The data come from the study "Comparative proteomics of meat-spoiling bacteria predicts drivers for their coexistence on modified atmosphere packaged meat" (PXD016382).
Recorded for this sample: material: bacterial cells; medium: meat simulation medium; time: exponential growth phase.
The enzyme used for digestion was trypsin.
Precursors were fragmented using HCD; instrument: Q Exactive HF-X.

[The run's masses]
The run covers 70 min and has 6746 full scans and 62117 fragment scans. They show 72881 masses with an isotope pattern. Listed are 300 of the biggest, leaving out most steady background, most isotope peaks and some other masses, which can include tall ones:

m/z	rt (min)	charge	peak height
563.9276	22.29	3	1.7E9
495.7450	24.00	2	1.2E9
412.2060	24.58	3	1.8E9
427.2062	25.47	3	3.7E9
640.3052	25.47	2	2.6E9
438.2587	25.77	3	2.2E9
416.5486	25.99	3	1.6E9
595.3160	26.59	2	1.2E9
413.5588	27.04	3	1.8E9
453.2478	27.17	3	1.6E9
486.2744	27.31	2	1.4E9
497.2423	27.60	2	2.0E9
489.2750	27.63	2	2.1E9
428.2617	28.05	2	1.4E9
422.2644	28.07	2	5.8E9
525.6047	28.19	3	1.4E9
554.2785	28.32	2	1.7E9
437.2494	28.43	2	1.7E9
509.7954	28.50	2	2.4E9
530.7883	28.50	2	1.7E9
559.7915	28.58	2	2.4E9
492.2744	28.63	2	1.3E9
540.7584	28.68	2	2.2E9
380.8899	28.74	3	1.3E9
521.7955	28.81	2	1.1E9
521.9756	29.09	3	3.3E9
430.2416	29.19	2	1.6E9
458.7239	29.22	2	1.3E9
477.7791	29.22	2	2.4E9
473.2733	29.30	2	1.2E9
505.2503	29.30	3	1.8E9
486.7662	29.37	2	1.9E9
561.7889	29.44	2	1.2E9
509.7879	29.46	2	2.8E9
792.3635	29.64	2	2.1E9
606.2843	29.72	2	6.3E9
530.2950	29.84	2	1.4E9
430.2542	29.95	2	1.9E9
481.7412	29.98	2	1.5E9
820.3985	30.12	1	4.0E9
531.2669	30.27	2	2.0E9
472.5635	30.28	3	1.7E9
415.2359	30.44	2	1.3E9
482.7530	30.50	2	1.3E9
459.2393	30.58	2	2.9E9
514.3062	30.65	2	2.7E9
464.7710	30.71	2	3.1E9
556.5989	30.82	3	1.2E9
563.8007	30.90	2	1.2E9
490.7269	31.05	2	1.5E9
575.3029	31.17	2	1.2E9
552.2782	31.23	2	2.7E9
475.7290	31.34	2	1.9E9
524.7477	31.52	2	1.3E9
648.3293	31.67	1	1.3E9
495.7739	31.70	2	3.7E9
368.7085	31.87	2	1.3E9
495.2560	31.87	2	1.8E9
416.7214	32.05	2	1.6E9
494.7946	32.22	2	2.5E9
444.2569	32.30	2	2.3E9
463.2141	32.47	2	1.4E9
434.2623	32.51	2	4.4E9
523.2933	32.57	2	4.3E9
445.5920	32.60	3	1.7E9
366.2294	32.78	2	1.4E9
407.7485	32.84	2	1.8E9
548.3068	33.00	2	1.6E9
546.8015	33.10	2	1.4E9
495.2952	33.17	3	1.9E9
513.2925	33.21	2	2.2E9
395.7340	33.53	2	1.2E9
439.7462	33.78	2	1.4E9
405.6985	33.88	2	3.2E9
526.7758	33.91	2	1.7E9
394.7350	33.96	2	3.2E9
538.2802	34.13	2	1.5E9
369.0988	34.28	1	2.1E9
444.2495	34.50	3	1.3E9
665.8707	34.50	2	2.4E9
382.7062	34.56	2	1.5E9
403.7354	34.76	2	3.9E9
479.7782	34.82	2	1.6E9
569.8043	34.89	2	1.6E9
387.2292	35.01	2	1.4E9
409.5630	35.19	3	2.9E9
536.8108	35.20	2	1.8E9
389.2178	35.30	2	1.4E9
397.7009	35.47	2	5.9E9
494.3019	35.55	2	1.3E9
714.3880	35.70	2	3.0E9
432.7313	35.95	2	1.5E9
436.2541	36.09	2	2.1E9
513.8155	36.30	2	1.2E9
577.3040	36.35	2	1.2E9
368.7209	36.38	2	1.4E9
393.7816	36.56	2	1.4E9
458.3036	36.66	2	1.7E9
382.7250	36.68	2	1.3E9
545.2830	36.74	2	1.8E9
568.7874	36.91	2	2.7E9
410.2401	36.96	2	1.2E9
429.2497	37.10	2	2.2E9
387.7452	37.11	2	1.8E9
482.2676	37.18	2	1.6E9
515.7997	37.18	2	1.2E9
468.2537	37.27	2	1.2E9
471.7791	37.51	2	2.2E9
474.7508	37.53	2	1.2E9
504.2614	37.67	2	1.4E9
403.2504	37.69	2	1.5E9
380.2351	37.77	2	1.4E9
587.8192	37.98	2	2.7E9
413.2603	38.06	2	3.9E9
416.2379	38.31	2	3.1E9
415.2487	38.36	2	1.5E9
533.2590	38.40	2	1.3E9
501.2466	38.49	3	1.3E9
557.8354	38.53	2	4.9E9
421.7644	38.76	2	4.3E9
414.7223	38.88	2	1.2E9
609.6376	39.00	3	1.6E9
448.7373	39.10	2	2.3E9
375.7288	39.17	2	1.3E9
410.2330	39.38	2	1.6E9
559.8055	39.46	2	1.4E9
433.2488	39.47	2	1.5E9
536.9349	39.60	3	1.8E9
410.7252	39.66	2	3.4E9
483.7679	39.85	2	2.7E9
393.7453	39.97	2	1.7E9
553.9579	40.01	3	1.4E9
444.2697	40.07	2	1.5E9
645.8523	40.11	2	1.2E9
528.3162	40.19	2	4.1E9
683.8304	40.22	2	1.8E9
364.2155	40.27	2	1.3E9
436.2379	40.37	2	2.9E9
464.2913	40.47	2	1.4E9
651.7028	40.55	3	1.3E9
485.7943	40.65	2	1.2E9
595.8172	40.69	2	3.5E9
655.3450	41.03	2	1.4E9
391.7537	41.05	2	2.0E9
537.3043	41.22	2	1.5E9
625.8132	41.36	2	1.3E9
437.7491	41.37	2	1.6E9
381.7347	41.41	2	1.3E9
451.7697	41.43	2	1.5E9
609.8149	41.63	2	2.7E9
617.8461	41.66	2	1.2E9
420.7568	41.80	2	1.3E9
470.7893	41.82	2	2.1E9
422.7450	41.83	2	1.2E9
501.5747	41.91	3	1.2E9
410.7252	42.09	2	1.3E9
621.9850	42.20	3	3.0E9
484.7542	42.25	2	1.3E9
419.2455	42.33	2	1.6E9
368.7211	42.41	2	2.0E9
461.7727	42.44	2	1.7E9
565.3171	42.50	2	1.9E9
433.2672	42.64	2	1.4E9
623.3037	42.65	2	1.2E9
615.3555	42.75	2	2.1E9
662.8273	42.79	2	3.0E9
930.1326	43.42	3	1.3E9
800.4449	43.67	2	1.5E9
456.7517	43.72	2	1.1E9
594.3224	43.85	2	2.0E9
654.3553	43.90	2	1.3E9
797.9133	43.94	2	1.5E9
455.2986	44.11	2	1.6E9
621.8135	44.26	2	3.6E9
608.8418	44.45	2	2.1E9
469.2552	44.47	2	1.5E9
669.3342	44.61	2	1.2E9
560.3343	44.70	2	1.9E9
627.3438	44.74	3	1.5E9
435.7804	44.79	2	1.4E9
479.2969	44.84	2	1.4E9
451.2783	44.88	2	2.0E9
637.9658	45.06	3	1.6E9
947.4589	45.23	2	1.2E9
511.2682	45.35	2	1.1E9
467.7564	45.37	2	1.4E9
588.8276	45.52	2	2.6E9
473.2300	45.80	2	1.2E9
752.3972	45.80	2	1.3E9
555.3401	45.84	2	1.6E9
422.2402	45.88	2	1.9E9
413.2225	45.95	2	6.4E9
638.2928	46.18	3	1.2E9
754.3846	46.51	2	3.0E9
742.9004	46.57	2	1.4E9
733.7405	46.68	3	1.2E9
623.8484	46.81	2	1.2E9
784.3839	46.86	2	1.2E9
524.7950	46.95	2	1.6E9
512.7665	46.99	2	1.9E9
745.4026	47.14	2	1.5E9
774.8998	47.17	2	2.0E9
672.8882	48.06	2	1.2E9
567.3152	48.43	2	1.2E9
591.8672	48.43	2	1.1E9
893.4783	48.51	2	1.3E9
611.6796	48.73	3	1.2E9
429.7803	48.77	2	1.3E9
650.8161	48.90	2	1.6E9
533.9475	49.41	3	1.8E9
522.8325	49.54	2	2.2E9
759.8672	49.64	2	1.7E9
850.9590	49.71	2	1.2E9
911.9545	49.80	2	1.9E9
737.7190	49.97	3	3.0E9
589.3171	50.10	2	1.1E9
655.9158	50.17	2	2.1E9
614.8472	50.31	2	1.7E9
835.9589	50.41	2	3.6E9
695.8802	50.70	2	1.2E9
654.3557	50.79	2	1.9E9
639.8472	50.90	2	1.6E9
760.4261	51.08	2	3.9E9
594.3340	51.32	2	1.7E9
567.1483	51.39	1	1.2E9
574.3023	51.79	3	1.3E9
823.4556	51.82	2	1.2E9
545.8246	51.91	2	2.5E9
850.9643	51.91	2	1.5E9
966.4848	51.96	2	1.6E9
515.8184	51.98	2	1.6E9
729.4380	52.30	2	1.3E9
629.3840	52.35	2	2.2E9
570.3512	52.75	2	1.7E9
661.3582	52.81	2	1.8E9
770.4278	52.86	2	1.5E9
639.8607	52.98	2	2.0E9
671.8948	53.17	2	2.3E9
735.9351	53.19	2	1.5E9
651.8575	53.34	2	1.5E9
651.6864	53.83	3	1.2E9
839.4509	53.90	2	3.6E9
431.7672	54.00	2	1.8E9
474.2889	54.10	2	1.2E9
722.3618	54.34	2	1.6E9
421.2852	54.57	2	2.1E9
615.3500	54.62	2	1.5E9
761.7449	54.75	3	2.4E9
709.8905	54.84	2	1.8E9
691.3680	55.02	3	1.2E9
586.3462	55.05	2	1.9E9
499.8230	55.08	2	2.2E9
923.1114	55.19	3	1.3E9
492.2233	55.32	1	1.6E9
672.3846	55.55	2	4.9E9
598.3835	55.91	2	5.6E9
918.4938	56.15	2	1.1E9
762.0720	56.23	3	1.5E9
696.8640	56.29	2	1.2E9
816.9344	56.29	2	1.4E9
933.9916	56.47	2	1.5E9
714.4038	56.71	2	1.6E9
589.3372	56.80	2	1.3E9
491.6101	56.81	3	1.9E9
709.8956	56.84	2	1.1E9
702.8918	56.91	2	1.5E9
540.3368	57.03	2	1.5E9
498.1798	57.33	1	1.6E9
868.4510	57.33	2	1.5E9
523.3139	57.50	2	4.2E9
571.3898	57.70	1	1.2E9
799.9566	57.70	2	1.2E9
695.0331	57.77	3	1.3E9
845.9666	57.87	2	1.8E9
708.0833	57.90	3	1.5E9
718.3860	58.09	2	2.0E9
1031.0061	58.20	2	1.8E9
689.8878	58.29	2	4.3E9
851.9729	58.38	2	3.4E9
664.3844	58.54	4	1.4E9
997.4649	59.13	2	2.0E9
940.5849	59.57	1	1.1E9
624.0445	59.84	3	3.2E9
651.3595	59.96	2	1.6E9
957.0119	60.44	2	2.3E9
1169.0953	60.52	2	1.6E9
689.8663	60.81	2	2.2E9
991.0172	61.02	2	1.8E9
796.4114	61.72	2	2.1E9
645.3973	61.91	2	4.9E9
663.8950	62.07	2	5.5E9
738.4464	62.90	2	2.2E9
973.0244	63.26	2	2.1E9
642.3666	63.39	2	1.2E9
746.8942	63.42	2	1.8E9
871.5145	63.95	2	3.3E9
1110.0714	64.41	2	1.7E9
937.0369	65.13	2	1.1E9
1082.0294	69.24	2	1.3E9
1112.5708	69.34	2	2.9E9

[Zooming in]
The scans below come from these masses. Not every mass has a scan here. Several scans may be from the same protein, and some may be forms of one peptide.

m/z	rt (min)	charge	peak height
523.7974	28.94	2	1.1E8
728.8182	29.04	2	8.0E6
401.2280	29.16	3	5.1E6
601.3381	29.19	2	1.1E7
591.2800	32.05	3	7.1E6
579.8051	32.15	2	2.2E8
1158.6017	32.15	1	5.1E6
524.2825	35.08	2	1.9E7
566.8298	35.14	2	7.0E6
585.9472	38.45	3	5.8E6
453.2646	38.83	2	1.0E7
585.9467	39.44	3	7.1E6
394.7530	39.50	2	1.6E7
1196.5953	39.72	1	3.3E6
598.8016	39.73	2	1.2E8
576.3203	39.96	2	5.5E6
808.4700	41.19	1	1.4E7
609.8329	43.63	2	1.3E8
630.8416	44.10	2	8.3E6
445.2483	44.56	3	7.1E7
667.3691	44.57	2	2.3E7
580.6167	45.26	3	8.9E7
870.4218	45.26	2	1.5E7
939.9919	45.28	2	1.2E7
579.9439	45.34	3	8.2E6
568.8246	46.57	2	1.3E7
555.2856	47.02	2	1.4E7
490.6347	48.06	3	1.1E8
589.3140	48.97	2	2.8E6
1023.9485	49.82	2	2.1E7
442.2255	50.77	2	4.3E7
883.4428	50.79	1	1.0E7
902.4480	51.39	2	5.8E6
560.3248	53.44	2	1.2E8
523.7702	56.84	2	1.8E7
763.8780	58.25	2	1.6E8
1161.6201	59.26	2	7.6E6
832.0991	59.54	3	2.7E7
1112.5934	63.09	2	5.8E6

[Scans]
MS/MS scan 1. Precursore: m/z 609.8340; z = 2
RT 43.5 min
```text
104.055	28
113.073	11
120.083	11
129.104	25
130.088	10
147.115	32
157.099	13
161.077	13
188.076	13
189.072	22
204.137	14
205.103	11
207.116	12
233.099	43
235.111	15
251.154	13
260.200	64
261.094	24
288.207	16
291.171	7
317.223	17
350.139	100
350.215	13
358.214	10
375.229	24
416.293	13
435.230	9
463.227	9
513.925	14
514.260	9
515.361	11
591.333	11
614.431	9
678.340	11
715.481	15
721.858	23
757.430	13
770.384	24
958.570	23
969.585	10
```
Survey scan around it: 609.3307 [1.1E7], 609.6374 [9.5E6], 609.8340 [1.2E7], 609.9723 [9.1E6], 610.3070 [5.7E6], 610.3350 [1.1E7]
Leading candidate: MENETVVVLGK
Posterior probability: 0.99
Source protein: Dipeptidase (CKN69_10985, A0A7Z8G4U7)
Fragment annotation: 147.115 (y1+) | 204.137 (y2+) | 317.223 (y3+) | 416.293 (y4+) | 515.361 (y5+) | 614.431 (y6+) | 715.481 (y7+) | 958.570 (y9+) | 261.094 (b2+) | 129.104 (y1-H2O+) | 130.088 (y1-NH3+) | 233.099 (a2+) | 104.055 (immonium M)

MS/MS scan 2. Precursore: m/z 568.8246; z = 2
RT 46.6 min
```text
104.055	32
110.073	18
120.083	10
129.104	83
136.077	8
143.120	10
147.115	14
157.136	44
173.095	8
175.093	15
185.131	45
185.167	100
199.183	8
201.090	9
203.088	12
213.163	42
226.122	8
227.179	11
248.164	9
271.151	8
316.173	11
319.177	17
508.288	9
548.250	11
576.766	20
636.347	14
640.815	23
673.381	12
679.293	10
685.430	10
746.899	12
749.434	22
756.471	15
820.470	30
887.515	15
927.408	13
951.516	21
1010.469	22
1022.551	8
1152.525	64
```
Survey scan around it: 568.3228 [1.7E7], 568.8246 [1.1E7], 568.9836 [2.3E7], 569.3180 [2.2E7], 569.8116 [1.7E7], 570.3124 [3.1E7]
Leading candidate: LAMALQM[Oxidation]ITK isolated at M+1
Posterior probability: 0.99
Source protein: Dipeptidase (CKN69_10985, A0A7Z8G4U7)
Fragment annotation: 147.115 (y1+) | 248.164 (y2+) | 508.288 (y4+) | 636.347 (y5+) | 749.434 (y6+) | 820.470 (y7+) | 951.516 (y8+) | 1022.551 (y9+) | 185.131 (b2+) | 316.173 (b3+) | 129.104 (y1-H2O+) | 685.430 (y6-CH4SO+) | 756.471 (y7-CH4SO+) | 887.515 (y8-CH4SO+) | 157.136 (a2+) | 104.055 (immonium M)

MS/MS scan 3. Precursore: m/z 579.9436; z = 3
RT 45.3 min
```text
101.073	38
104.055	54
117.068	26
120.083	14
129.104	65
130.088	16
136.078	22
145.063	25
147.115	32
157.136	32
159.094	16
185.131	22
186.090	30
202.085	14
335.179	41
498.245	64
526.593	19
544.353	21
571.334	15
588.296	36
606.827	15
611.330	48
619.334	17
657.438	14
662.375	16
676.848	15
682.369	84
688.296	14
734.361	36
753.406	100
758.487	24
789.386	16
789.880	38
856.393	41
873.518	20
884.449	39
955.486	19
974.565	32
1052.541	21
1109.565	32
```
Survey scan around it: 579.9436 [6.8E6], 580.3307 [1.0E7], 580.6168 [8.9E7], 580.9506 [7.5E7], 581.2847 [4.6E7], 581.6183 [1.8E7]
Leading candidate: unassigned

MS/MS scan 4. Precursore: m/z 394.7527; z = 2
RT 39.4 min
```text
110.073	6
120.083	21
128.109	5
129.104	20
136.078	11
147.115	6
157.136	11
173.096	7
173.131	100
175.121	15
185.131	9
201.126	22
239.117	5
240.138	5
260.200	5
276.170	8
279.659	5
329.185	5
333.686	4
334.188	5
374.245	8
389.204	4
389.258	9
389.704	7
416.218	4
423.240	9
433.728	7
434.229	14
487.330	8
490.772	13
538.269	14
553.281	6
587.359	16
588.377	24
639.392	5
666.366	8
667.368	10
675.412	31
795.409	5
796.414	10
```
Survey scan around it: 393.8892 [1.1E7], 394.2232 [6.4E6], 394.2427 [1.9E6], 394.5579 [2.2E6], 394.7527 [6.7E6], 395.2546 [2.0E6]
Leading candidate: LSTLNLK
Posterior probability: 0.99
Source protein: DUF4097 domain-containing protein (CKN69_02185, A0A7Z8D0L7)
Fragment annotation: 147.115 (y1+) | 260.200 (y2+) | 374.245 (y3+) | 487.330 (y4+) | 588.377 (y5+) | 675.412 (y6+) | 201.126 (b2+) | 129.104 (y1-H2O+) | 173.131 (a2+) | 329.185 (int TLN) | 416.218 (int STLN)
Likely co-fragmented peptide: SLLAEKDFTR, 3+, precursor 393.89. Ions: 175.121 (y1+) | 276.170 (y2+) | 423.240 (y3+) | 538.269 (y4+) | 666.366 (y5+) | 795.409 (y6+)

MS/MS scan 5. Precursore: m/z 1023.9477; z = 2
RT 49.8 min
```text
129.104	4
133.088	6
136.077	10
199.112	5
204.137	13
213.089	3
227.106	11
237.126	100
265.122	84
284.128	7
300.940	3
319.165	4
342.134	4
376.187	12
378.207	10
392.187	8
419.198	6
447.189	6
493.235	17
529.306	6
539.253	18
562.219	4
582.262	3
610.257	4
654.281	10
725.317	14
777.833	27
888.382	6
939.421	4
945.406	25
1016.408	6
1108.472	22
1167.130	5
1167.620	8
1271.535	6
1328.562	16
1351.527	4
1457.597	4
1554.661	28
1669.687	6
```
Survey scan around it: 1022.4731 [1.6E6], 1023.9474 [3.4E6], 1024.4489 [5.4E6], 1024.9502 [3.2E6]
Leading candidate: TYLDPEGYYGYADYGDGK
Posterior probability: 0.99
Source protein: Dipeptidase (CKN69_10985, A0A7Z8G4U7)
Fragment annotation: 204.137 (y2+) | 319.165 (y3+) | 376.187 (y4+) | 539.253 (y5+) | 654.281 (y6+) | 725.317 (y7+) | 888.382 (y8+) | 945.406 (y9+) | 1108.472 (y10+) | 1271.535 (y11+) | 1328.562 (y12+) | 1457.597 (y13+) | 1554.661 (y14+) | 777.833 (y14++) | 1669.687 (y15+) | 265.122 (b2+) | 378.207 (b3+) | 493.235 (b4+) | 939.421 (b8+) | 129.104 (y1-H2O+) | 237.126 (a2+) | 199.112 (int PE-CO) | 213.089 (int DP) | 227.106 (int PE) | 284.128 (int PEG) | 342.134 (int DPE) | 392.187 (int YLD) | 447.189 (int PEGY) | 610.257 (int PEGYY) | 136.077 (immonium Y)

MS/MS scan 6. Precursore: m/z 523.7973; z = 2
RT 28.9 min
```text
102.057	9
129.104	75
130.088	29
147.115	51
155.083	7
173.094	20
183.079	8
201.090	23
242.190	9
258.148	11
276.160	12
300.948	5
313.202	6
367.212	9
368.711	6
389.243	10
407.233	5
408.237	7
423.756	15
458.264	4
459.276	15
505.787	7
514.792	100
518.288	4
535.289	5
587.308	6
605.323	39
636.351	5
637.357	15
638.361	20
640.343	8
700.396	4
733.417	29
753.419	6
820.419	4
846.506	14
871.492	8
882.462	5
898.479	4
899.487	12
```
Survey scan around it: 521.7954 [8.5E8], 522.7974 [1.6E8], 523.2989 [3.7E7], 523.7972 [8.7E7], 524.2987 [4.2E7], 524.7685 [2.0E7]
Leading candidate: EALKSELEK
Posterior probability: 0.99
Source protein: Dipeptidase (CKN69_10985, A0A7Z8G4U7)
Fragment annotation: 147.115 (y1+) | 276.160 (y2+) | 389.243 (y3+) | 518.288 (y4+) | 605.323 (y5+) | 733.417 (y6+) | 367.212 (y6++) | 846.506 (y7+) | 423.756 (y7++) | 459.276 (y8++) | 201.090 (b2+) | 129.104 (y1-H2O+) | 130.088 (y1-NH3+) | 258.148 (y2-H2O+) | 587.308 (y5-H2O+) | 183.079 (b2-H2O+) | 640.343 (b6-H2O+) | 753.419 (b7-H2O+) | 882.462 (b8-H2O+) | 102.057 (a1+) | 173.094 (a2+) | 514.792 (precursor-H2O++) | 242.190 (int LK) | 458.264 (int LKSE)

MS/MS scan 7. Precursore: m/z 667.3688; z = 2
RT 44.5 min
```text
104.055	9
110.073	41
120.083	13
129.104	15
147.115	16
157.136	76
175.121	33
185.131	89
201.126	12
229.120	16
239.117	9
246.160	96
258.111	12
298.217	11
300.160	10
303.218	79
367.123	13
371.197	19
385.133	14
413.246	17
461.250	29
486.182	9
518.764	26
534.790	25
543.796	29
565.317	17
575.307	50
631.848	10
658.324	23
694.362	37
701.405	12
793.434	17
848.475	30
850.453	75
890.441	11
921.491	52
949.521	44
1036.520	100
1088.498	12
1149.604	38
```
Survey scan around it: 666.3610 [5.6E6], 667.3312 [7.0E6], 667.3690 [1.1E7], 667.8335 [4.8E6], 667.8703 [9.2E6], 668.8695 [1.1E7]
Leading candidate: ALIDAGVEFDKR
Posterior probability: 0.99
Source protein: Dipeptidase (CKN69_10985, A0A7Z8G4U7)
Fragment annotation: 175.121 (y1+) | 303.218 (y2+) | 565.317 (y4+) | 694.362 (y5+) | 793.434 (y6+) | 850.453 (y7+) | 921.491 (y8+) | 461.250 (y8++) | 1036.520 (y9+) | 518.764 (y9++) | 1149.604 (y10+) | 575.307 (y10++) | 631.848 (y11++) | 185.131 (b2+) | 298.217 (b3+) | 413.246 (b4+) | 157.136 (a2+) | 201.126 (int ID-CO) | 229.120 (int ID) | 300.160 (int IDA) | 120.083 (immonium F)

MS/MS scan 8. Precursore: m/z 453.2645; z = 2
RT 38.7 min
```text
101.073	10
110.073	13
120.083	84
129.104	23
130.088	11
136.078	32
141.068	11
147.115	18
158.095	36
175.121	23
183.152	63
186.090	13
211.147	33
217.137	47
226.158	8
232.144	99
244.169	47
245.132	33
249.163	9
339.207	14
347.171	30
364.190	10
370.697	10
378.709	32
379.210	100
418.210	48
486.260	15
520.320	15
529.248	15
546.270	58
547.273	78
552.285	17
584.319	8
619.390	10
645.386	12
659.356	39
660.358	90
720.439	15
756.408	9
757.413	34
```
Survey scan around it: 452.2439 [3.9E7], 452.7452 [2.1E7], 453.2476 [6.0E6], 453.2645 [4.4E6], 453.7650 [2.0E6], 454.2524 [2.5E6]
Leading candidate: NATVYLPK
Posterior probability: 0.99
Source protein: DUF4097 domain-containing protein (CKN69_02185, A0A7Z8D0L7)
Fragment annotation: 147.115 (y1+) | 244.169 (y2+) | 520.320 (y4+) | 619.390 (y5+) | 720.439 (y6+) | 186.090 (b2+) | 129.104 (y1-H2O+) | 130.088 (y1-NH3+) | 226.158 (y2-H2O+) | 158.095 (a2+) | 136.078 (immonium Y)

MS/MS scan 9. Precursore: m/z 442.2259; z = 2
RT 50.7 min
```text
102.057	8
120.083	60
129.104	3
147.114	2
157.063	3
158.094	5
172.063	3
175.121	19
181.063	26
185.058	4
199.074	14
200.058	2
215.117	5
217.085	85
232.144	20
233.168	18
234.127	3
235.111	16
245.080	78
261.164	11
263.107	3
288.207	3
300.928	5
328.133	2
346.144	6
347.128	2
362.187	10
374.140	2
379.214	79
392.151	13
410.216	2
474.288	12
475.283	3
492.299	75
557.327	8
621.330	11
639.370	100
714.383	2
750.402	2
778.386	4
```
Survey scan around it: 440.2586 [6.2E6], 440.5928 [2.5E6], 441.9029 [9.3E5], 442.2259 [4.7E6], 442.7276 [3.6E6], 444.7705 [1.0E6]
Leading candidate: DEFLFGR
Posterior probability: 0.99
Source protein: Dipeptidase (CKN69_10985, A0A7Z8G4U7)
Fragment annotation: 175.121 (y1+) | 232.144 (y2+) | 379.214 (y3+) | 492.299 (y4+) | 639.370 (y5+) | 245.080 (b2+) | 392.151 (b3+) | 158.094 (y1-NH3+) | 215.117 (y2-NH3+) | 362.187 (y3-NH3+) | 474.288 (y4-H2O+) | 750.402 (y6-H2O+) | 374.140 (b3-H2O+) | 217.085 (a2+) | 233.168 (int FL-CO) | 261.164 (int FL) | 102.057 (immonium E) | 120.083 (immonium F)

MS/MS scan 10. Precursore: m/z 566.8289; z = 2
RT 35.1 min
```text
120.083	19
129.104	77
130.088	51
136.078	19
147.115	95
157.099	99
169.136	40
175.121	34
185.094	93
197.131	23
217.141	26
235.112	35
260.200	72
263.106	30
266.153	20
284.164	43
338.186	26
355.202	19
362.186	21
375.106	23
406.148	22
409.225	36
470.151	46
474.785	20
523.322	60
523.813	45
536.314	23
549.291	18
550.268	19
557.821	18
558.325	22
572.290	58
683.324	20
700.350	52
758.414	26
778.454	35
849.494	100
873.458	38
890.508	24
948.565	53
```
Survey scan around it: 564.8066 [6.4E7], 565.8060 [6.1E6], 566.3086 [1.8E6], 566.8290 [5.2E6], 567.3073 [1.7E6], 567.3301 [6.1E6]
Leading candidate: SPVANKFEIK
Posterior probability: 0.99
Source protein: DUF4097 domain-containing protein (CKN69_02185, A0A7Z8D0L7)
Fragment annotation: 147.115 (y1+) | 260.200 (y2+) | 536.314 (y4+) | 778.454 (y6+) | 849.494 (y7+) | 948.565 (y8+) | 474.785 (y8++) | 185.094 (b2+) | 284.164 (b3+) | 355.202 (b4+) | 873.458 (b8+) | 129.104 (y1-H2O+) | 130.088 (y1-NH3+) | 266.153 (b3-H2O+) | 157.099 (a2+) | 557.821 (precursor-H2O++) | 169.136 (int PV-CO) | 197.131 (int PV) | 120.083 (immonium F) | 558.325 (precursor-H2O++ isotope)

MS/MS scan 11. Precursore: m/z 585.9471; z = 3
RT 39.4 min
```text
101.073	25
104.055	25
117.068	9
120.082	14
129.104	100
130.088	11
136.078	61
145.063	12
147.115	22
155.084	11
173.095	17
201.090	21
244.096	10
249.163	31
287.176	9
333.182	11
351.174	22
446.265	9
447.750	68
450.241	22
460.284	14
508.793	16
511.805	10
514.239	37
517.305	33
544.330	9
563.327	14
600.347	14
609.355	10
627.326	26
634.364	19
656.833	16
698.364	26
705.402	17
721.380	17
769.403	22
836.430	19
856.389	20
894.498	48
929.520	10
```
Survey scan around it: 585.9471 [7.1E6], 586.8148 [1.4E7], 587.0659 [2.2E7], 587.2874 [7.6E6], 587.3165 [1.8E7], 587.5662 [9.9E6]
Leading candidate: GSQDDKGPAMAALYGM[Oxidation]K
Posterior probability: 0.99
Source protein: Dipeptidase (CKN69_10985, A0A7Z8G4U7)
Fragment annotation: 147.115 (y1+) | 351.174 (y3+) | 514.239 (y4+) | 627.326 (y5+) | 698.364 (y6+) | 769.403 (y7+) | 145.063 (b2+) | 856.389 (b9+) | 129.104 (y1-H2O+) | 130.088 (y1-NH3+) | 287.176 (y3-CH4SO+) | 450.241 (y4-CH4SO+) | 563.327 (y5-CH4SO+) | 634.364 (y6-CH4SO+) | 705.402 (y7-CH4SO+) | 117.068 (a2+) | 101.073 (immonium Q) | 104.055 (immonium M) | 136.078 (immonium Y)

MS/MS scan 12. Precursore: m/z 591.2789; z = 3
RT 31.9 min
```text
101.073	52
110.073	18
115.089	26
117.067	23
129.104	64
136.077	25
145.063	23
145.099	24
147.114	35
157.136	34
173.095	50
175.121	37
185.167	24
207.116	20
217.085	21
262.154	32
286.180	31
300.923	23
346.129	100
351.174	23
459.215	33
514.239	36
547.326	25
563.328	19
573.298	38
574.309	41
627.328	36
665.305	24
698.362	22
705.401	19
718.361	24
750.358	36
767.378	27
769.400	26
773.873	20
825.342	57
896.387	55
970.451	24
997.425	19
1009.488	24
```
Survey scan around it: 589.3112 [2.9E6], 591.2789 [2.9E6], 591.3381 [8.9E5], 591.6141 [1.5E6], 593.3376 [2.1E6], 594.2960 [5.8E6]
Against scan 11, this peptide measures about 16.00 Da heavier. The peaks in common include scan 11's b2+, y1+, y3+, y4+, y5+, y6+ and y7+.
Leading candidate: GSQDDKGPAM[Oxidation]AALYGM[Oxidation]K
Posterior probability: 0.99
Source protein: Dipeptidase (CKN69_10985, A0A7Z8G4U7)
Fragment annotation: 147.114 (y1+) | 351.174 (y3+) | 514.239 (y4+) | 627.328 (y5+) | 698.362 (y6+) | 769.400 (y7+) | 750.358 (y14++) | 145.063 (b2+) | 129.104 (y1-H2O+) | 563.328 (y5-CH4SO+) | 705.401 (y7-CH4SO+) | 970.451 (y9-NH3+) | 718.361 (y14-CH4SO++) | 117.067 (a2+) | 101.073 (immonium Q) | 136.077 (immonium Y)

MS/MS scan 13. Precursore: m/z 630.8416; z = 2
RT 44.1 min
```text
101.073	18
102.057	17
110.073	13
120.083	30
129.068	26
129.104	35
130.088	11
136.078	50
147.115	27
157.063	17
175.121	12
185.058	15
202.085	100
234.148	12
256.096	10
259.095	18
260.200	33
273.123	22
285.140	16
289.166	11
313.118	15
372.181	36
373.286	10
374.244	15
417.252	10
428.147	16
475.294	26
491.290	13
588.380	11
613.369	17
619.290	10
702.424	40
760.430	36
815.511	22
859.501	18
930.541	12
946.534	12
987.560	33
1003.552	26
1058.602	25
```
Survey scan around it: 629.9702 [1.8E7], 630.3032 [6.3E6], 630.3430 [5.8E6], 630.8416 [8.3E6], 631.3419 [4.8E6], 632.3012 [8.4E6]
Leading candidate: SNAGDINLTNLK isolated at M+1
Posterior probability: 0.99
Source protein: DUF4097 domain-containing protein (CKN69_02185, A0A7Z8D0L7)
Fragment annotation: 147.115 (y1+) | 260.200 (y2+) | 374.244 (y3+) | 475.294 (y4+) | 588.380 (y5+) | 702.424 (y6+) | 815.511 (y7+) | 930.541 (y8+) | 987.560 (y9+) | 1058.602 (y10+) | 202.085 (b2+) | 273.123 (b3+) | 129.104 (y1-H2O+) | 130.088 (y1-NH3+) | 185.058 (b2-NH3+) | 256.096 (b3-NH3+) | 313.118 (b4-NH3+) | 428.147 (b5-NH3+) | 101.073 (int AG-CO) | 129.068 (int AG)

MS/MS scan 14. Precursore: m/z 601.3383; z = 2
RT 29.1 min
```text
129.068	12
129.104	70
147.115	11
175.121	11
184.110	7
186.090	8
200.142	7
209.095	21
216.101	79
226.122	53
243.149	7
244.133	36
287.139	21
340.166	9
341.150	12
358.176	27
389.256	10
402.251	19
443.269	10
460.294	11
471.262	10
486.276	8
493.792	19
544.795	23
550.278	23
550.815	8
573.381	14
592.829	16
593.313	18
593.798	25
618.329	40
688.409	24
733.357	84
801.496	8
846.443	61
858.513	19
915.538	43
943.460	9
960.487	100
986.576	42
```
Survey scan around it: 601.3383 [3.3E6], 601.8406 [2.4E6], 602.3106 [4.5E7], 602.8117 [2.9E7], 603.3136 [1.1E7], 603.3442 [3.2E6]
Leading candidate: TNAGGIDLANKK
Posterior probability: 0.99
Source protein: DUF4097 domain-containing protein (CKN69_02185, A0A7Z8D0L7)
Fragment annotation: 147.115 (y1+) | 389.256 (y3+) | 460.294 (y4+) | 573.381 (y5+) | 688.409 (y6+) | 801.496 (y7+) | 858.513 (y8+) | 915.538 (y9+) | 986.576 (y10+) | 493.792 (y10++) | 550.815 (y11++) | 216.101 (b2+) | 287.139 (b3+) | 129.104 (y1-H2O+) | 443.269 (y4-NH3+) | 592.829 (precursor-NH3++) | 186.090 (int AGG)
Likely co-fragmented peptide: DKNIDTDNLR, 2+, precursor 602.31. Ions: 175.121 (y1+) | 244.133 (b2+) | 358.176 (b3+) | 402.251 (y3+) | 471.262 (b4+) | 618.329 (y5+) | 733.357 (y6+) | 846.443 (y7+) | 960.487 (y8+)

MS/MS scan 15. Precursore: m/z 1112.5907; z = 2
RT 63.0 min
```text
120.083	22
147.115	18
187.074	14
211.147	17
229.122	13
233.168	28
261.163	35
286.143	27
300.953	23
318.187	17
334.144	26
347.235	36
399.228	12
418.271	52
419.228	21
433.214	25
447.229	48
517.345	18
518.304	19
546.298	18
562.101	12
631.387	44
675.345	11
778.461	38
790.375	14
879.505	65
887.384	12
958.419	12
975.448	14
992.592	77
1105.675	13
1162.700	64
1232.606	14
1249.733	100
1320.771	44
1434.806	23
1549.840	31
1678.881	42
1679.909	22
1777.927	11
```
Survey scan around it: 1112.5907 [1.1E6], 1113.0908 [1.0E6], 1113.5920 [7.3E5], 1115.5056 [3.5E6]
Leading candidate: LFGEVEDNASGILTFNVASLK
Posterior probability: 0.99
Source protein: Dipeptidase (CKN69_10985, A0A7Z8G4U7)
Fragment annotation: 147.115 (y1+) | 347.235 (y3+) | 418.271 (y4+) | 517.345 (y5+) | 631.387 (y6+) | 778.461 (y7+) | 879.505 (y8+) | 992.592 (y9+) | 1105.675 (y10+) | 1162.700 (y11+) | 1249.733 (y12+) | 1320.771 (y13+) | 1434.806 (y14+) | 1549.840 (y15+) | 1678.881 (y16+) | 261.163 (b2+) | 318.187 (b3+) | 447.229 (b4+) | 546.298 (b5+) | 675.345 (b6+) | 790.375 (b7+) | 975.448 (b9+) | 1232.606 (b12+) | 887.384 (b8-NH3+) | 958.419 (b9-NH3+) | 233.168 (a2+) | 518.304 (a5+) | 187.074 (int GE) | 229.122 (int EV) | 286.143 (int GEV) | 334.144 (int FGE) | 433.214 (int FGEV) | 120.083 (immonium F)

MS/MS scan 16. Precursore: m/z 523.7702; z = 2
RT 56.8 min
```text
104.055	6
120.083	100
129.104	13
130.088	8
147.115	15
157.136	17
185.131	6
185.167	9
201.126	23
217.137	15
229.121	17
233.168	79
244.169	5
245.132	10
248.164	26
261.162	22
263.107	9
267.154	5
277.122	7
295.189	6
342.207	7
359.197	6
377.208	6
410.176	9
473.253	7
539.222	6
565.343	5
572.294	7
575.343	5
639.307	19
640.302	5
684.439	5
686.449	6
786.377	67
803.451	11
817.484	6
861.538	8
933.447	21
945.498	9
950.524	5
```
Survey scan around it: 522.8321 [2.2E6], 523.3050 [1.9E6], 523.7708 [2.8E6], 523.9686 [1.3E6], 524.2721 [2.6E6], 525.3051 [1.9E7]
Leading candidate: LFFDFETK
Posterior probability: 0.99
Source protein: DUF4097 domain-containing protein (CKN69_02185, A0A7Z8D0L7)
Fragment annotation: 147.115 (y1+) | 248.164 (y2+) | 377.208 (y3+) | 639.307 (y5+) | 786.377 (y6+) | 933.447 (y7+) | 261.162 (b2+) | 129.104 (y1-H2O+) | 130.088 (y1-NH3+) | 359.197 (y3-H2O+) | 233.168 (a2+) | 263.107 (int FD) | 277.122 (int FE) | 410.176 (int FFD) | 539.222 (int FDFE) | 120.083 (immonium F)

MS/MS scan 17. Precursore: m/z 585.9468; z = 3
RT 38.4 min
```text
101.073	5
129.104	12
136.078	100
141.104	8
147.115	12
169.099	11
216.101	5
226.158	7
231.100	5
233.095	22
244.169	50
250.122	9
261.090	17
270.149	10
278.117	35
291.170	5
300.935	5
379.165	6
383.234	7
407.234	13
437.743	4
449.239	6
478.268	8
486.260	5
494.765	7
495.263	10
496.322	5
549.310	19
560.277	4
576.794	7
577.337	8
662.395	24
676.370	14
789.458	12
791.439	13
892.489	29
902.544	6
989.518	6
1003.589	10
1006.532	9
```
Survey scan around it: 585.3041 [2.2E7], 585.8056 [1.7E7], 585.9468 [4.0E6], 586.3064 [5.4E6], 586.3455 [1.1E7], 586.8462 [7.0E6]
Leading candidate: GSQDDKGPAM[Oxidation]AALYGMK
Posterior probability: 0.35
Not ruled out: GSQDDKGPAMAALYGM[Oxidation]K, probability 0.25; another sequence or form, probability 0.40
Source protein: Dipeptidase (CKN69_10985, A0A7Z8G4U7), if the peptide is right
Fragment annotation (top candidate): 147.115 (y1+) | 136.078 (immonium Y)

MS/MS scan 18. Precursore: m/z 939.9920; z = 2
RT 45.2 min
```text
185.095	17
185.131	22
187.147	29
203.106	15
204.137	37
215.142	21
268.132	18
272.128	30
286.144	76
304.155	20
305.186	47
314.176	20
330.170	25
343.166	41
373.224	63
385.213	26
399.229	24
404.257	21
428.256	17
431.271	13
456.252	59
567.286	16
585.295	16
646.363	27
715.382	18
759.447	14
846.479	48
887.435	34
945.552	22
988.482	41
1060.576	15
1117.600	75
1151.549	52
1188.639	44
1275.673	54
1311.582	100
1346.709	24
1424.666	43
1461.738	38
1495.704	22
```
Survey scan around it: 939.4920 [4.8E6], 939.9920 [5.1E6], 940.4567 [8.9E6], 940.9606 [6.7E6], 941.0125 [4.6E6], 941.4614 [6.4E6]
Leading candidate: TTTIDASAGDVSLNQVTGK isolated at M+1
Posterior probability: 0.99
Source protein: DUF4097 domain-containing protein (CKN69_02185, A0A7Z8D0L7)
Fragment annotation: 204.137 (y2+) | 305.186 (y3+) | 404.257 (y4+) | 646.363 (y6+) | 759.447 (y7+) | 846.479 (y8+) | 945.552 (y9+) | 1060.576 (y10+) | 1117.600 (y11+) | 1188.639 (y12+) | 1275.673 (y13+) | 1346.709 (y14+) | 1461.738 (y15+) | 203.106 (b2+) | 304.155 (b3+) | 185.095 (b2-H2O+) | 286.144 (b3-H2O+) | 399.229 (b4-H2O+) | 585.295 (b6-H2O+) | 187.147 (int TI-CO) | 215.142 (int TI) | 272.128 (int GDV) | 330.170 (int TID) | 343.166 (int AGDV)

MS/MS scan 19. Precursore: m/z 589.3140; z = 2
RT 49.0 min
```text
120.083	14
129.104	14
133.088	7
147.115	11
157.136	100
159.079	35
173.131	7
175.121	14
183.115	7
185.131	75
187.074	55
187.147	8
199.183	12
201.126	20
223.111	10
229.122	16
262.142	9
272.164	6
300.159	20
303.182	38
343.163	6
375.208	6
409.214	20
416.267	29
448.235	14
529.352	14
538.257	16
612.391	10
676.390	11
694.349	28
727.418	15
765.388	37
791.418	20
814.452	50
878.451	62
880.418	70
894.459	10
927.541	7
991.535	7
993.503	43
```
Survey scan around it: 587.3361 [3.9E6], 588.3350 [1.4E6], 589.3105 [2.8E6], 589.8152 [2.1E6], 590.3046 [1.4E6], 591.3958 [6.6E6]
Compared with scan 7, the neutral mass is about 156.11 Da lighter. The peaks in common include scan 7's b2+. Shifted by that mass: that scan's y4+ to 409.214 (y3+ here), y5+ to 538.257 (y4+ here), y7+ to 694.349 (y6+ here), y8+ to 765.388 (y7+ here), y9+ to 880.418 (y8+ here).
Leading candidate: ALIDAGVEFDK
Posterior probability: 0.90
Source protein: Dipeptidase (CKN69_10985, A0A7Z8G4U7)
Fragment annotation: 147.115 (y1+) | 262.142 (y2+) | 409.214 (y3+) | 538.257 (y4+) | 694.349 (y6+) | 765.388 (y7+) | 880.418 (y8+) | 993.503 (y9+) | 185.131 (b2+) | 129.104 (y1-H2O+) | 157.136 (a2+) | 201.126 (int ID-CO) | 229.122 (int ID) | 120.083 (immonium F)
Likely co-fragmented peptide: DALSDM[Oxidation]ILGAR, 2+, precursor 589.31. Ions: 175.121 (y1+) | 187.074 (b2+) | 300.159 (b3+) | 303.182 (y3+) | 416.267 (y4+) | 529.352 (y5+) | 676.390 (y6+) | 791.418 (y7+) | 878.451 (y8+) | 991.535 (y9+)

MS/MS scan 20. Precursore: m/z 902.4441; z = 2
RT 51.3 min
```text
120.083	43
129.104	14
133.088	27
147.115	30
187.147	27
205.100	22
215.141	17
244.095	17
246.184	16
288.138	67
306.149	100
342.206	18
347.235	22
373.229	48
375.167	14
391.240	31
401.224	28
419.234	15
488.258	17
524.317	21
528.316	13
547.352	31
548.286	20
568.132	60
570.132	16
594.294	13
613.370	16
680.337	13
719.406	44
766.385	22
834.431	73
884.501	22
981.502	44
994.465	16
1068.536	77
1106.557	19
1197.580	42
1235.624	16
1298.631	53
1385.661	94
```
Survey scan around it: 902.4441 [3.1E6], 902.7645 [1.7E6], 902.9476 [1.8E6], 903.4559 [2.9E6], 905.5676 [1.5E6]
Leading candidate: FGTISTESFN[Deamidated]GDSLTVK
Posterior probability: 0.99
Source protein: DUF4097 domain-containing protein (CKN69_02185, A0A7Z8D0L7)
Fragment annotation: 147.115 (y1+) | 246.184 (y2+) | 347.235 (y3+) | 547.352 (y5+) | 719.406 (y7+) | 834.431 (y8+) | 981.502 (y9+) | 1068.536 (y10+) | 1197.580 (y11+) | 1298.631 (y12+) | 1385.661 (y13+) | 205.100 (b2+) | 306.149 (b3+) | 419.234 (b4+) | 129.104 (y1-H2O+) | 288.138 (b3-H2O+) | 401.224 (b4-H2O+) | 488.258 (b5-H2O+) | 391.240 (a4+) | 187.147 (int TI-CO) | 215.141 (int TI) | 120.083 (immonium F)

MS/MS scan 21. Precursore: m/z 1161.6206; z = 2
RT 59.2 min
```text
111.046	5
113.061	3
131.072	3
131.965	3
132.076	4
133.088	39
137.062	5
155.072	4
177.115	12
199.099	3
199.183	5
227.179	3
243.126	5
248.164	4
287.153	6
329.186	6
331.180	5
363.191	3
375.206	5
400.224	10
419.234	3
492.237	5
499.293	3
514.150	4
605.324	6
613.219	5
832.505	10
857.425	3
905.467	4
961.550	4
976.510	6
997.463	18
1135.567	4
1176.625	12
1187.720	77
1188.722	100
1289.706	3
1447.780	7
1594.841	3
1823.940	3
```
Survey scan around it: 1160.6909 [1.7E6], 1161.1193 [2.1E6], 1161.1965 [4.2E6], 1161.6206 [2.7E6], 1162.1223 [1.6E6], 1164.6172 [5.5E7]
Leading candidate: TLNAVNNFGTISLANSVIEDTK isolated at M+1
Posterior probability: 0.85
Not ruled out: TLNAVN[Deamidated]NFGTISLANSVIEDTK, probability 0.05; TLNAVNN[Deamidated]FGTISLANSVIEDTK, probability 0.05
Source protein: DUF4097 domain-containing protein (CKN69_02185, A0A7Z8D0L7)
Fragment annotation (top candidate): 248.164 (y2+) | 363.191 (y3+) | 492.237 (y4+) | 605.324 (y5+) | 905.467 (y8+) | 976.510 (y9+) | 1176.625 (y11+) | 1289.706 (y12+) | 1447.780 (y14+) | 1594.841 (y15+) | 329.186 (b3+) | 400.224 (b4+) | 499.293 (b5+) | 857.425 (b8-NH3+)

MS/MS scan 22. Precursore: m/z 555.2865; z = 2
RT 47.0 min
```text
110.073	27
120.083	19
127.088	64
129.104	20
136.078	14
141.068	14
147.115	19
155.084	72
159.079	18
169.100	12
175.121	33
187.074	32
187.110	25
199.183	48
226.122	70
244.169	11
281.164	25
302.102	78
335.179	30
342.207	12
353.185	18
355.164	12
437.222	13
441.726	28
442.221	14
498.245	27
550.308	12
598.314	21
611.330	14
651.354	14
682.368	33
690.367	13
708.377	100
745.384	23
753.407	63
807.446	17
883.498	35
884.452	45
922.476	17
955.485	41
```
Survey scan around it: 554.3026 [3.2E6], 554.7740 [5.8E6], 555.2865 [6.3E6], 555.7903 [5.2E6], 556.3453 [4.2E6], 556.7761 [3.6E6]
Leading candidate: GPAMAALYGMK
Posterior probability: 0.99
Source protein: Dipeptidase (CKN69_10985, A0A7Z8G4U7)
Fragment annotation: 147.115 (y1+) | 335.179 (y3+) | 498.245 (y4+) | 611.330 (y5+) | 682.368 (y6+) | 753.407 (y7+) | 884.452 (y8+) | 955.485 (y9+) | 155.084 (b2+) | 226.122 (b3+) | 129.104 (y1-H2O+) | 127.088 (a2+) | 169.100 (int PA) | 442.221 (int PAMAA) | 136.078 (immonium Y)
Likely co-fragmented peptide: ADDVGTLFDR, 2+, precursor 554.78. Ions: 175.121 (y1+) | 187.074 (b2+) | 302.102 (b3+) | 437.222 (y3+) | 550.308 (y4+) | 651.354 (y5+) | 708.377 (y6+) | 807.446 (y7+) | 922.476 (y8+)

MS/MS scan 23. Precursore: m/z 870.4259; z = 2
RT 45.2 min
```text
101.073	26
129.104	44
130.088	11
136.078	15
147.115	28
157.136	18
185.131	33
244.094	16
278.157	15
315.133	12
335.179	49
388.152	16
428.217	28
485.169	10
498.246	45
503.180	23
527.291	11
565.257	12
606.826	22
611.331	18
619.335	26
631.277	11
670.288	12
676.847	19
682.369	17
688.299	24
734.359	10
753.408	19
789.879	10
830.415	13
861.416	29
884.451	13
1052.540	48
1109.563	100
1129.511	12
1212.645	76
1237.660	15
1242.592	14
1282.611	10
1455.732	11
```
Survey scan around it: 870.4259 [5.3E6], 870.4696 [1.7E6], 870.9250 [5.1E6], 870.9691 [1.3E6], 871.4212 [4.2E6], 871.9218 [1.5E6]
Relative to scan 11, the neutral mass is about 15.98 Da lighter. Recurring here: that scan's y1+. Shifted by that mass: that scan's y4+ to 498.246, y5+ to 611.331, y6+ to 682.369, y7+ to 753.408.
Leading candidate: GSQDDKGPAMAALYGMK
Posterior probability: 0.90
Source protein: Dipeptidase (CKN69_10985, A0A7Z8G4U7)
Fragment annotation: 147.115 (y1+) | 278.157 (y2+) | 335.179 (y3+) | 498.246 (y4+) | 611.331 (y5+) | 682.369 (y6+) | 753.408 (y7+) | 884.451 (y8+) | 1052.540 (y10+) | 1109.563 (y11+) | 1237.660 (y12+) | 619.335 (y12++) | 676.847 (y13++) | 734.359 (y14++) | 388.152 (b4+) | 503.180 (b5+) | 631.277 (b6+) | 688.299 (b7+) | 1129.511 (b12+) | 565.257 (b12++) | 1242.592 (b13+) | 129.104 (y1-H2O+) | 130.088 (y1-NH3+) | 789.879 (y15-NH3++) | 485.169 (b5-H2O+) | 670.288 (b7-H2O+) | 861.416 (precursor-H2O++) | 157.136 (int AL-CO) | 185.131 (int AL) | 244.094 (int QD) | 101.073 (immonium Q) | 136.078 (immonium Y)

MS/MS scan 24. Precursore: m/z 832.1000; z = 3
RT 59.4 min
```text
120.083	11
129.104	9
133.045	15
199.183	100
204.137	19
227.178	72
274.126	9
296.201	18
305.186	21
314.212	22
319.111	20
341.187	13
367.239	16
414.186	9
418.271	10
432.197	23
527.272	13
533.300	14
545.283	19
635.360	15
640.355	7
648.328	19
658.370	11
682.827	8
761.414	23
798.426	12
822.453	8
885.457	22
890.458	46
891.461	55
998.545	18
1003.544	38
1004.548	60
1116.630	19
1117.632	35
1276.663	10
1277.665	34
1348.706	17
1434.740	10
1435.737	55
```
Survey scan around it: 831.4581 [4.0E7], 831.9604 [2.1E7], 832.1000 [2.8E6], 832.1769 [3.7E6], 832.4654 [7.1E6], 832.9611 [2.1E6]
Leading candidate: EHQAAC[Carbamidomethyl]IETIQTLISYPSYLR isolated at M+1
Posterior probability: 0.60
Not ruled out: another sequence or form, probability 0.40
Source protein: Dipeptidase (CKN69_10985, A0A7Z8G4U7), if the peptide is right
Fragment annotation: 635.360 (y5+) | 798.426 (y6+) | 885.457 (y7+) | 998.545 (y8+) | 682.827 (b12-H2O++)

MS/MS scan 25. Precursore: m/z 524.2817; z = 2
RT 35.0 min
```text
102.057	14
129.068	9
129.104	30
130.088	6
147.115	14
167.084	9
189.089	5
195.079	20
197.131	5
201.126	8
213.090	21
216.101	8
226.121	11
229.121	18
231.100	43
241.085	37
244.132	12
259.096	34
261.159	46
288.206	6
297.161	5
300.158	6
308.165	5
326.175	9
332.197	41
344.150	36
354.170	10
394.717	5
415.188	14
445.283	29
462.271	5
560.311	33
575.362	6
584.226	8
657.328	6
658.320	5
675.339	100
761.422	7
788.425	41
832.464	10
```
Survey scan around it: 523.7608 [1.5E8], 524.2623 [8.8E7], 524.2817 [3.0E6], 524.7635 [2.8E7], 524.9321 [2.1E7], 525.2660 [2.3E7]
Leading candidate: TNAGEISLSR
Posterior probability: 0.90
Source protein: DUF4097 domain-containing protein (CKN69_02185, A0A7Z8D0L7)
Fragment annotation: 462.271 (y4+) | 575.362 (y5+) | 761.422 (y7+) | 832.464 (y8+) | 216.101 (b2+) | 102.057 (immonium E)
Likely co-fragmented peptide: EEIDDLANK, 2+, precursor 523.76. Ions: 147.115 (y1+) | 259.096 (b2+) | 261.159 (y2+) | 332.197 (y3+) | 445.283 (y4+) | 560.311 (y5+) | 675.339 (y6+) | 788.425 (y7+)

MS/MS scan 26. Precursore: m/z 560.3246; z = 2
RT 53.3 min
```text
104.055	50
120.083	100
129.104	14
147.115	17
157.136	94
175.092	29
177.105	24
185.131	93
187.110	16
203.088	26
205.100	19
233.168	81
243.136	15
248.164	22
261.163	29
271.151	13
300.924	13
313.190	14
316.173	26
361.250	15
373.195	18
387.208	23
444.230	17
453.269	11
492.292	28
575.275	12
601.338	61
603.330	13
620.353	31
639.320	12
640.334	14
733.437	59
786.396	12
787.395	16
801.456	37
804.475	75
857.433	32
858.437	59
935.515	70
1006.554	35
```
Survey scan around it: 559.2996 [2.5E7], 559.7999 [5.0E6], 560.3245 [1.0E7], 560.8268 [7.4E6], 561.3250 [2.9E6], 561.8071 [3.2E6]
Leading candidate: LAMALQMITK
Posterior probability: 0.99
Source protein: Dipeptidase (CKN69_10985, A0A7Z8G4U7)
Fragment annotation: 147.115 (y1+) | 248.164 (y2+) | 361.250 (y3+) | 492.292 (y4+) | 620.353 (y5+) | 733.437 (y6+) | 804.475 (y7+) | 935.515 (y8+) | 1006.554 (y9+) | 185.131 (b2+) | 316.173 (b3+) | 387.208 (b4+) | 129.104 (y1-H2O+) | 603.330 (y5-NH3+) | 157.136 (a2+) | 175.092 (int AM-CO) | 203.088 (int AM) | 313.190 (int ALQ) | 373.195 (int LQM) | 104.055 (immonium M)

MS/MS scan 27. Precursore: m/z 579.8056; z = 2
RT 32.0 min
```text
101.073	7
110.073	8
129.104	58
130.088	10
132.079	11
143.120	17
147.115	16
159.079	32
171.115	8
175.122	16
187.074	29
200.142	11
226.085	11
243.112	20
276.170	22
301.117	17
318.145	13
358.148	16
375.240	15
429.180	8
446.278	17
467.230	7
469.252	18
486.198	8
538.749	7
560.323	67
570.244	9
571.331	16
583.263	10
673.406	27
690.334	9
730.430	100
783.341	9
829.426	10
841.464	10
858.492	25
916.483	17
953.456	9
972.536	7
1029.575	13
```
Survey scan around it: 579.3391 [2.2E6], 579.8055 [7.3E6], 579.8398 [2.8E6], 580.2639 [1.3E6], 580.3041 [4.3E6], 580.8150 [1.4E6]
Leading candidate: DANQGINAVTR
Posterior probability: 0.99
Source protein: Dipeptidase (CKN69_10985, A0A7Z8G4U7)
Fragment annotation: 175.122 (y1+) | 276.170 (y2+) | 375.240 (y3+) | 446.278 (y4+) | 560.323 (y5+) | 673.406 (y6+) | 730.430 (y7+) | 858.492 (y8+) | 972.536 (y9+) | 187.074 (b2+) | 301.117 (b3+) | 429.180 (b4+) | 486.198 (b5+) | 841.464 (y8-NH3+) | 159.079 (a2+) | 143.120 (int GI-CO) | 171.115 (int GI) | 243.112 (int NQ) | 101.073 (immonium Q)

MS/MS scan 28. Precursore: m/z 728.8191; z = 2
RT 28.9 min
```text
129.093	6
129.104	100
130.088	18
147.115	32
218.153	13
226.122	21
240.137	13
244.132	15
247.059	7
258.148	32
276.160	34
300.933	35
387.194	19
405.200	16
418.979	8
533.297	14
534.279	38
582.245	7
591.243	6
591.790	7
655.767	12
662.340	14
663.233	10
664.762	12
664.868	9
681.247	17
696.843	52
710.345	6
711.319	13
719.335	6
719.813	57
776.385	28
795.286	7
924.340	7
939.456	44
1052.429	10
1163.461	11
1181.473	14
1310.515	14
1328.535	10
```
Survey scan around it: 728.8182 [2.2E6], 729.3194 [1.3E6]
Leading candidate: C[Pyro-carbamidomethyl]MDKYNEKEEK
Posterior probability: 0.75
Not ruled out: another sequence or form, probability 0.25
Source protein: Dipeptidase (CKN69_10985, A0A7Z8G4U7), if the peptide is right
Fragment annotation: 147.115 (y1+) | 276.160 (y2+) | 405.200 (y3+) | 533.297 (y4+) | 662.340 (y5+) | 776.385 (y6+) | 939.456 (y7+) | 534.279 (y8++) | 591.790 (y9++) | 681.247 (b5+) | 795.286 (b6+) | 924.340 (b7+) | 1052.429 (b8+) | 1181.473 (b9+) | 591.243 (b9++) | 1310.515 (b10+) | 655.767 (b10++) | 129.104 (y1-H2O+) | 130.088 (y1-NH3+) | 258.148 (y2-H2O+) | 387.194 (y3-H2O+) | 663.233 (b5-H2O+) | 1163.461 (b9-H2O+) | 582.245 (b9-H2O++) | 247.059 (a2+) | 719.813 (precursor-H2O++) | 244.132 (int DK)

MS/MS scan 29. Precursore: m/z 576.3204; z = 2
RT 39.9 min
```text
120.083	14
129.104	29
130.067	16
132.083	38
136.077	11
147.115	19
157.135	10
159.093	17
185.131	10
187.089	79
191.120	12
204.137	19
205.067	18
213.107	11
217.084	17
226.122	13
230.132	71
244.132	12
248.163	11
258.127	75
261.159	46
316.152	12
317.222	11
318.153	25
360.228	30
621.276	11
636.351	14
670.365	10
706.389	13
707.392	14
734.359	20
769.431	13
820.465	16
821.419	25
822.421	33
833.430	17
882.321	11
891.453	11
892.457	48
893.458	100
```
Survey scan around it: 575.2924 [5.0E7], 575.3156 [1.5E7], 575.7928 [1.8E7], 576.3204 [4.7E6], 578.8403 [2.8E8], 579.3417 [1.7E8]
Compared with scan 26, the neutral mass is about 31.99 Da heavier. The peaks in common include scan 26's b2+, y1+ and y2+.
Leading candidate: LAM[Oxidation]ALQM[Oxidation]ITK
Posterior probability: 0.90
Source protein: Dipeptidase (CKN69_10985, A0A7Z8G4U7)
Fragment annotation: 147.115 (y1+) | 248.163 (y2+) | 820.465 (y7+) | 185.131 (b2+) | 129.104 (y1-H2O+) | 157.135 (a2+)

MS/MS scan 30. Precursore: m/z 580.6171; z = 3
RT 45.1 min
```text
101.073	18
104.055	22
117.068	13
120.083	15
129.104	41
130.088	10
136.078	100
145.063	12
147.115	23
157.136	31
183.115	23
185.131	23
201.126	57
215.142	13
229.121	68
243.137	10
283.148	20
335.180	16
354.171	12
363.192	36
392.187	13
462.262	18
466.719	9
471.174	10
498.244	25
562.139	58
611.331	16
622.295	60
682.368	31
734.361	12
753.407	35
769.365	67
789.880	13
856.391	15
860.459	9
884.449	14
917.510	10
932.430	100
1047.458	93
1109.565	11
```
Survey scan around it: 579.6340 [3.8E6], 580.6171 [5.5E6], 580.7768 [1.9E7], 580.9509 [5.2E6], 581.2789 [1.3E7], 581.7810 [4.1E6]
The same neutral mass as scan 23, in a different charge state and at about the same time. The peaks in common include scan 23's y3+, y4+, y5+, y6+, y7+, y8+, y11+ and y14++.
Leading candidate: GSQDDKGPAMAALYGMK
Posterior probability: 0.99
Source protein: Dipeptidase (CKN69_10985, A0A7Z8G4U7)
Fragment annotation: 147.115 (y1+) | 335.180 (y3+) | 498.244 (y4+) | 611.331 (y5+) | 682.368 (y6+) | 753.407 (y7+) | 884.449 (y8+) | 1109.565 (y11+) | 734.361 (y14++) | 145.063 (b2+) | 856.391 (b9+) | 129.104 (y1-H2O+) | 130.088 (y1-NH3+) | 789.880 (y15-NH3++) | 117.068 (a2+) | 101.073 (immonium Q) | 104.055 (immonium M) | 136.078 (immonium Y)

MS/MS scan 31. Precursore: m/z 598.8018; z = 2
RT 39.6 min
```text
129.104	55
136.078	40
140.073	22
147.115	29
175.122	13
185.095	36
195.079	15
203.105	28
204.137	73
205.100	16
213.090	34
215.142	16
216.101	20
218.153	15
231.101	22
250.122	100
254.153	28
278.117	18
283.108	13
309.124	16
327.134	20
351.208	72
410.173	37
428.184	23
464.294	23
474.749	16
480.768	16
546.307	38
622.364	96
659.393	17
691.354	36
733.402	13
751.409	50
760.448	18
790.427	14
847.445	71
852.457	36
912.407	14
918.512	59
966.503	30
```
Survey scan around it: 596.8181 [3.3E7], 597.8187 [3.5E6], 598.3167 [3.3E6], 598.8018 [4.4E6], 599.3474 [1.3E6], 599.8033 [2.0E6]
Leading candidate: ETNTEGTLFGK
Posterior probability: 0.99
Source protein: Dipeptidase (CKN69_10985, A0A7Z8G4U7)
Fragment annotation: 147.115 (y1+) | 204.137 (y2+) | 351.208 (y3+) | 464.294 (y4+) | 622.364 (y6+) | 751.409 (y7+) | 852.457 (y8+) | 966.503 (y9+) | 231.101 (b2+) | 129.104 (y1-H2O+) | 733.402 (y7-H2O+) | 474.749 (y9-H2O++) | 213.090 (b2-H2O+) | 327.134 (b3-H2O+) | 428.184 (b4-H2O+) | 203.105 (a2+) | 205.100 (int FG) | 215.142 (int TL) | 216.101 (int TN)

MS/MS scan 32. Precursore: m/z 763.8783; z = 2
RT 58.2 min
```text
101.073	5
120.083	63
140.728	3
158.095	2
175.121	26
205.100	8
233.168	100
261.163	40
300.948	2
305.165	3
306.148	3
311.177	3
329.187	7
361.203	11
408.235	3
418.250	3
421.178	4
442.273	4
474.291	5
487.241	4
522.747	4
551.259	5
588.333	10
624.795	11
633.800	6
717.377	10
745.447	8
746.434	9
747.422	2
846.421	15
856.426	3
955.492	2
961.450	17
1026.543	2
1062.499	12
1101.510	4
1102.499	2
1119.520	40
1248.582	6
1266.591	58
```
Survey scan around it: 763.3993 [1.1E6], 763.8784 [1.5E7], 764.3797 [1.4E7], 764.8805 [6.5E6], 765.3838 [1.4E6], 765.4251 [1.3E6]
Leading candidate: FIFGTDEENLWR
Posterior probability: 0.99
Source protein: Dipeptidase (CKN69_10985, A0A7Z8G4U7)
Fragment annotation: 175.121 (y1+) | 361.203 (y2+) | 474.291 (y3+) | 588.333 (y4+) | 717.377 (y5+) | 846.421 (y6+) | 961.450 (y7+) | 1062.499 (y8+) | 1119.520 (y9+) | 1266.591 (y10+) | 633.800 (y10++) | 261.163 (b2+) | 408.235 (b3+) | 158.095 (y1-NH3+) | 522.747 (y8-H2O++) | 1101.510 (y9-H2O+) | 1102.499 (y9-NH3+) | 551.259 (y9-H2O++) | 1248.582 (y10-H2O+) | 624.795 (y10-H2O++) | 233.168 (a2+) | 205.100 (int FG) | 306.148 (int FGT) | 421.178 (int FGTD) | 120.083 (immonium F)

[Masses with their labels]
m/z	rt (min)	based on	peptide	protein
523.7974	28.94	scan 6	EALKSELEK	Dipeptidase (A0A7Z8G4U7)
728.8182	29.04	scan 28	C[Pyro-carbamidomethyl]MDKYNEKEEK (uncertain)	Dipeptidase (A0A7Z8G4U7), if the peptide is right
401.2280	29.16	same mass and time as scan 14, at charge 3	TNAGGIDLANKK	DUF4097 domain-containing protein (A0A7Z8D0L7)
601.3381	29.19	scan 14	TNAGGIDLANKK	DUF4097 domain-containing protein (A0A7Z8D0L7)
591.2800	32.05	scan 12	GSQDDKGPAM[Oxidation]AALYGM[Oxidation]K	Dipeptidase (A0A7Z8G4U7)
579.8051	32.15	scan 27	DANQGINAVTR	Dipeptidase (A0A7Z8G4U7)
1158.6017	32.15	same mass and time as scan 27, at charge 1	DANQGINAVTR	Dipeptidase (A0A7Z8G4U7)
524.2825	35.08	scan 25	TNAGEISLSR	DUF4097 domain-containing protein (A0A7Z8D0L7)
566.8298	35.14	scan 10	SPVANKFEIK	DUF4097 domain-containing protein (A0A7Z8D0L7)
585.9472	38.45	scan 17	GSQDDKGPAM[Oxidation]AALYGMK (only a guess)	Dipeptidase (A0A7Z8G4U7), if the peptide is right
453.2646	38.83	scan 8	NATVYLPK	DUF4097 domain-containing protein (A0A7Z8D0L7)
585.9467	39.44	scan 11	GSQDDKGPAMAALYGM[Oxidation]K	Dipeptidase (A0A7Z8G4U7)
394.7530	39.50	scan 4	LSTLNLK	DUF4097 domain-containing protein (A0A7Z8D0L7)
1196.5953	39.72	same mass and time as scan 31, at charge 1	ETNTEGTLFGK	Dipeptidase (A0A7Z8G4U7)
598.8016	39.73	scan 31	ETNTEGTLFGK	Dipeptidase (A0A7Z8G4U7)
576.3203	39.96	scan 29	LAM[Oxidation]ALQM[Oxidation]ITK	Dipeptidase (A0A7Z8G4U7)
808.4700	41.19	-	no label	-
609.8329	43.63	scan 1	MENETVVVLGK	Dipeptidase (A0A7Z8G4U7)
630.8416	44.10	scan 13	SNAGDINLTNLK isolated at M+1	DUF4097 domain-containing protein (A0A7Z8D0L7)
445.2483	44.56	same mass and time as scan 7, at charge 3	ALIDAGVEFDKR	Dipeptidase (A0A7Z8G4U7)
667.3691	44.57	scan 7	ALIDAGVEFDKR	Dipeptidase (A0A7Z8G4U7)
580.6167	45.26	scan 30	GSQDDKGPAMAALYGMK	Dipeptidase (A0A7Z8G4U7)
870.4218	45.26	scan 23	GSQDDKGPAMAALYGMK	Dipeptidase (A0A7Z8G4U7)
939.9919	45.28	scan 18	TTTIDASAGDVSLNQVTGK isolated at M+1	DUF4097 domain-containing protein (A0A7Z8D0L7)
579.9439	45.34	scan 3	no label	-
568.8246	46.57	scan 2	LAMALQM[Oxidation]ITK isolated at M+1	Dipeptidase (A0A7Z8G4U7)
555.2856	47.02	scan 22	GPAMAALYGMK	Dipeptidase (A0A7Z8G4U7)
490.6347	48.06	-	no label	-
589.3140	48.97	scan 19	ALIDAGVEFDK	Dipeptidase (A0A7Z8G4U7)
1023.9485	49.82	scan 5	TYLDPEGYYGYADYGDGK	Dipeptidase (A0A7Z8G4U7)
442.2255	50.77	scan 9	DEFLFGR	Dipeptidase (A0A7Z8G4U7)
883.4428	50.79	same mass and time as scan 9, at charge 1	DEFLFGR	Dipeptidase (A0A7Z8G4U7)
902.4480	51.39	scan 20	FGTISTESFN[Deamidated]GDSLTVK	DUF4097 domain-containing protein (A0A7Z8D0L7)
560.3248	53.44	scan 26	LAMALQMITK	Dipeptidase (A0A7Z8G4U7)
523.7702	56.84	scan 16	LFFDFETK	DUF4097 domain-containing protein (A0A7Z8D0L7)
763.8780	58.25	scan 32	FIFGTDEENLWR	Dipeptidase (A0A7Z8G4U7)
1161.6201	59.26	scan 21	TLNAVNNFGTISLANSVIEDTK isolated at M+1	DUF4097 domain-containing protein (A0A7Z8D0L7)
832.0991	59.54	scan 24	EHQAAC[Carbamidomethyl]IETIQTLISYPSYLR isolated at M+1 (uncertain)	Dipeptidase (A0A7Z8G4U7), if the peptide is right
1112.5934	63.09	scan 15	LFGEVEDNASGILTFNVASLK	Dipeptidase (A0A7Z8G4U7)

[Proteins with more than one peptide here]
- Scans 1, 2, 5, 6, 7, 9, 11, 12, 15, 19, 22, 23, 26, 27, 29, 30, 31 and 32: 13 peptides of Dipeptidase (CKN69_10985, A0A7Z8G4U7). These scans cover residues 29-39, 59-76, 107-142, 145-156, 223-231, 238-248, 254-274 and 294-314 of its 445 residues. Scans 17, 24 and 28 may belong here too.
- Scans 4, 8, 10, 13, 14, 16, 18, 20, 21 and 25: 10 peptides of DUF4097 domain-containing protein (CKN69_02185, A0A7Z8D0L7). These scans cover residues 48-54, 92-101, 125-140, 151-179, 182-203, 206-215, 220-238 and 243-254 of its 355 residues.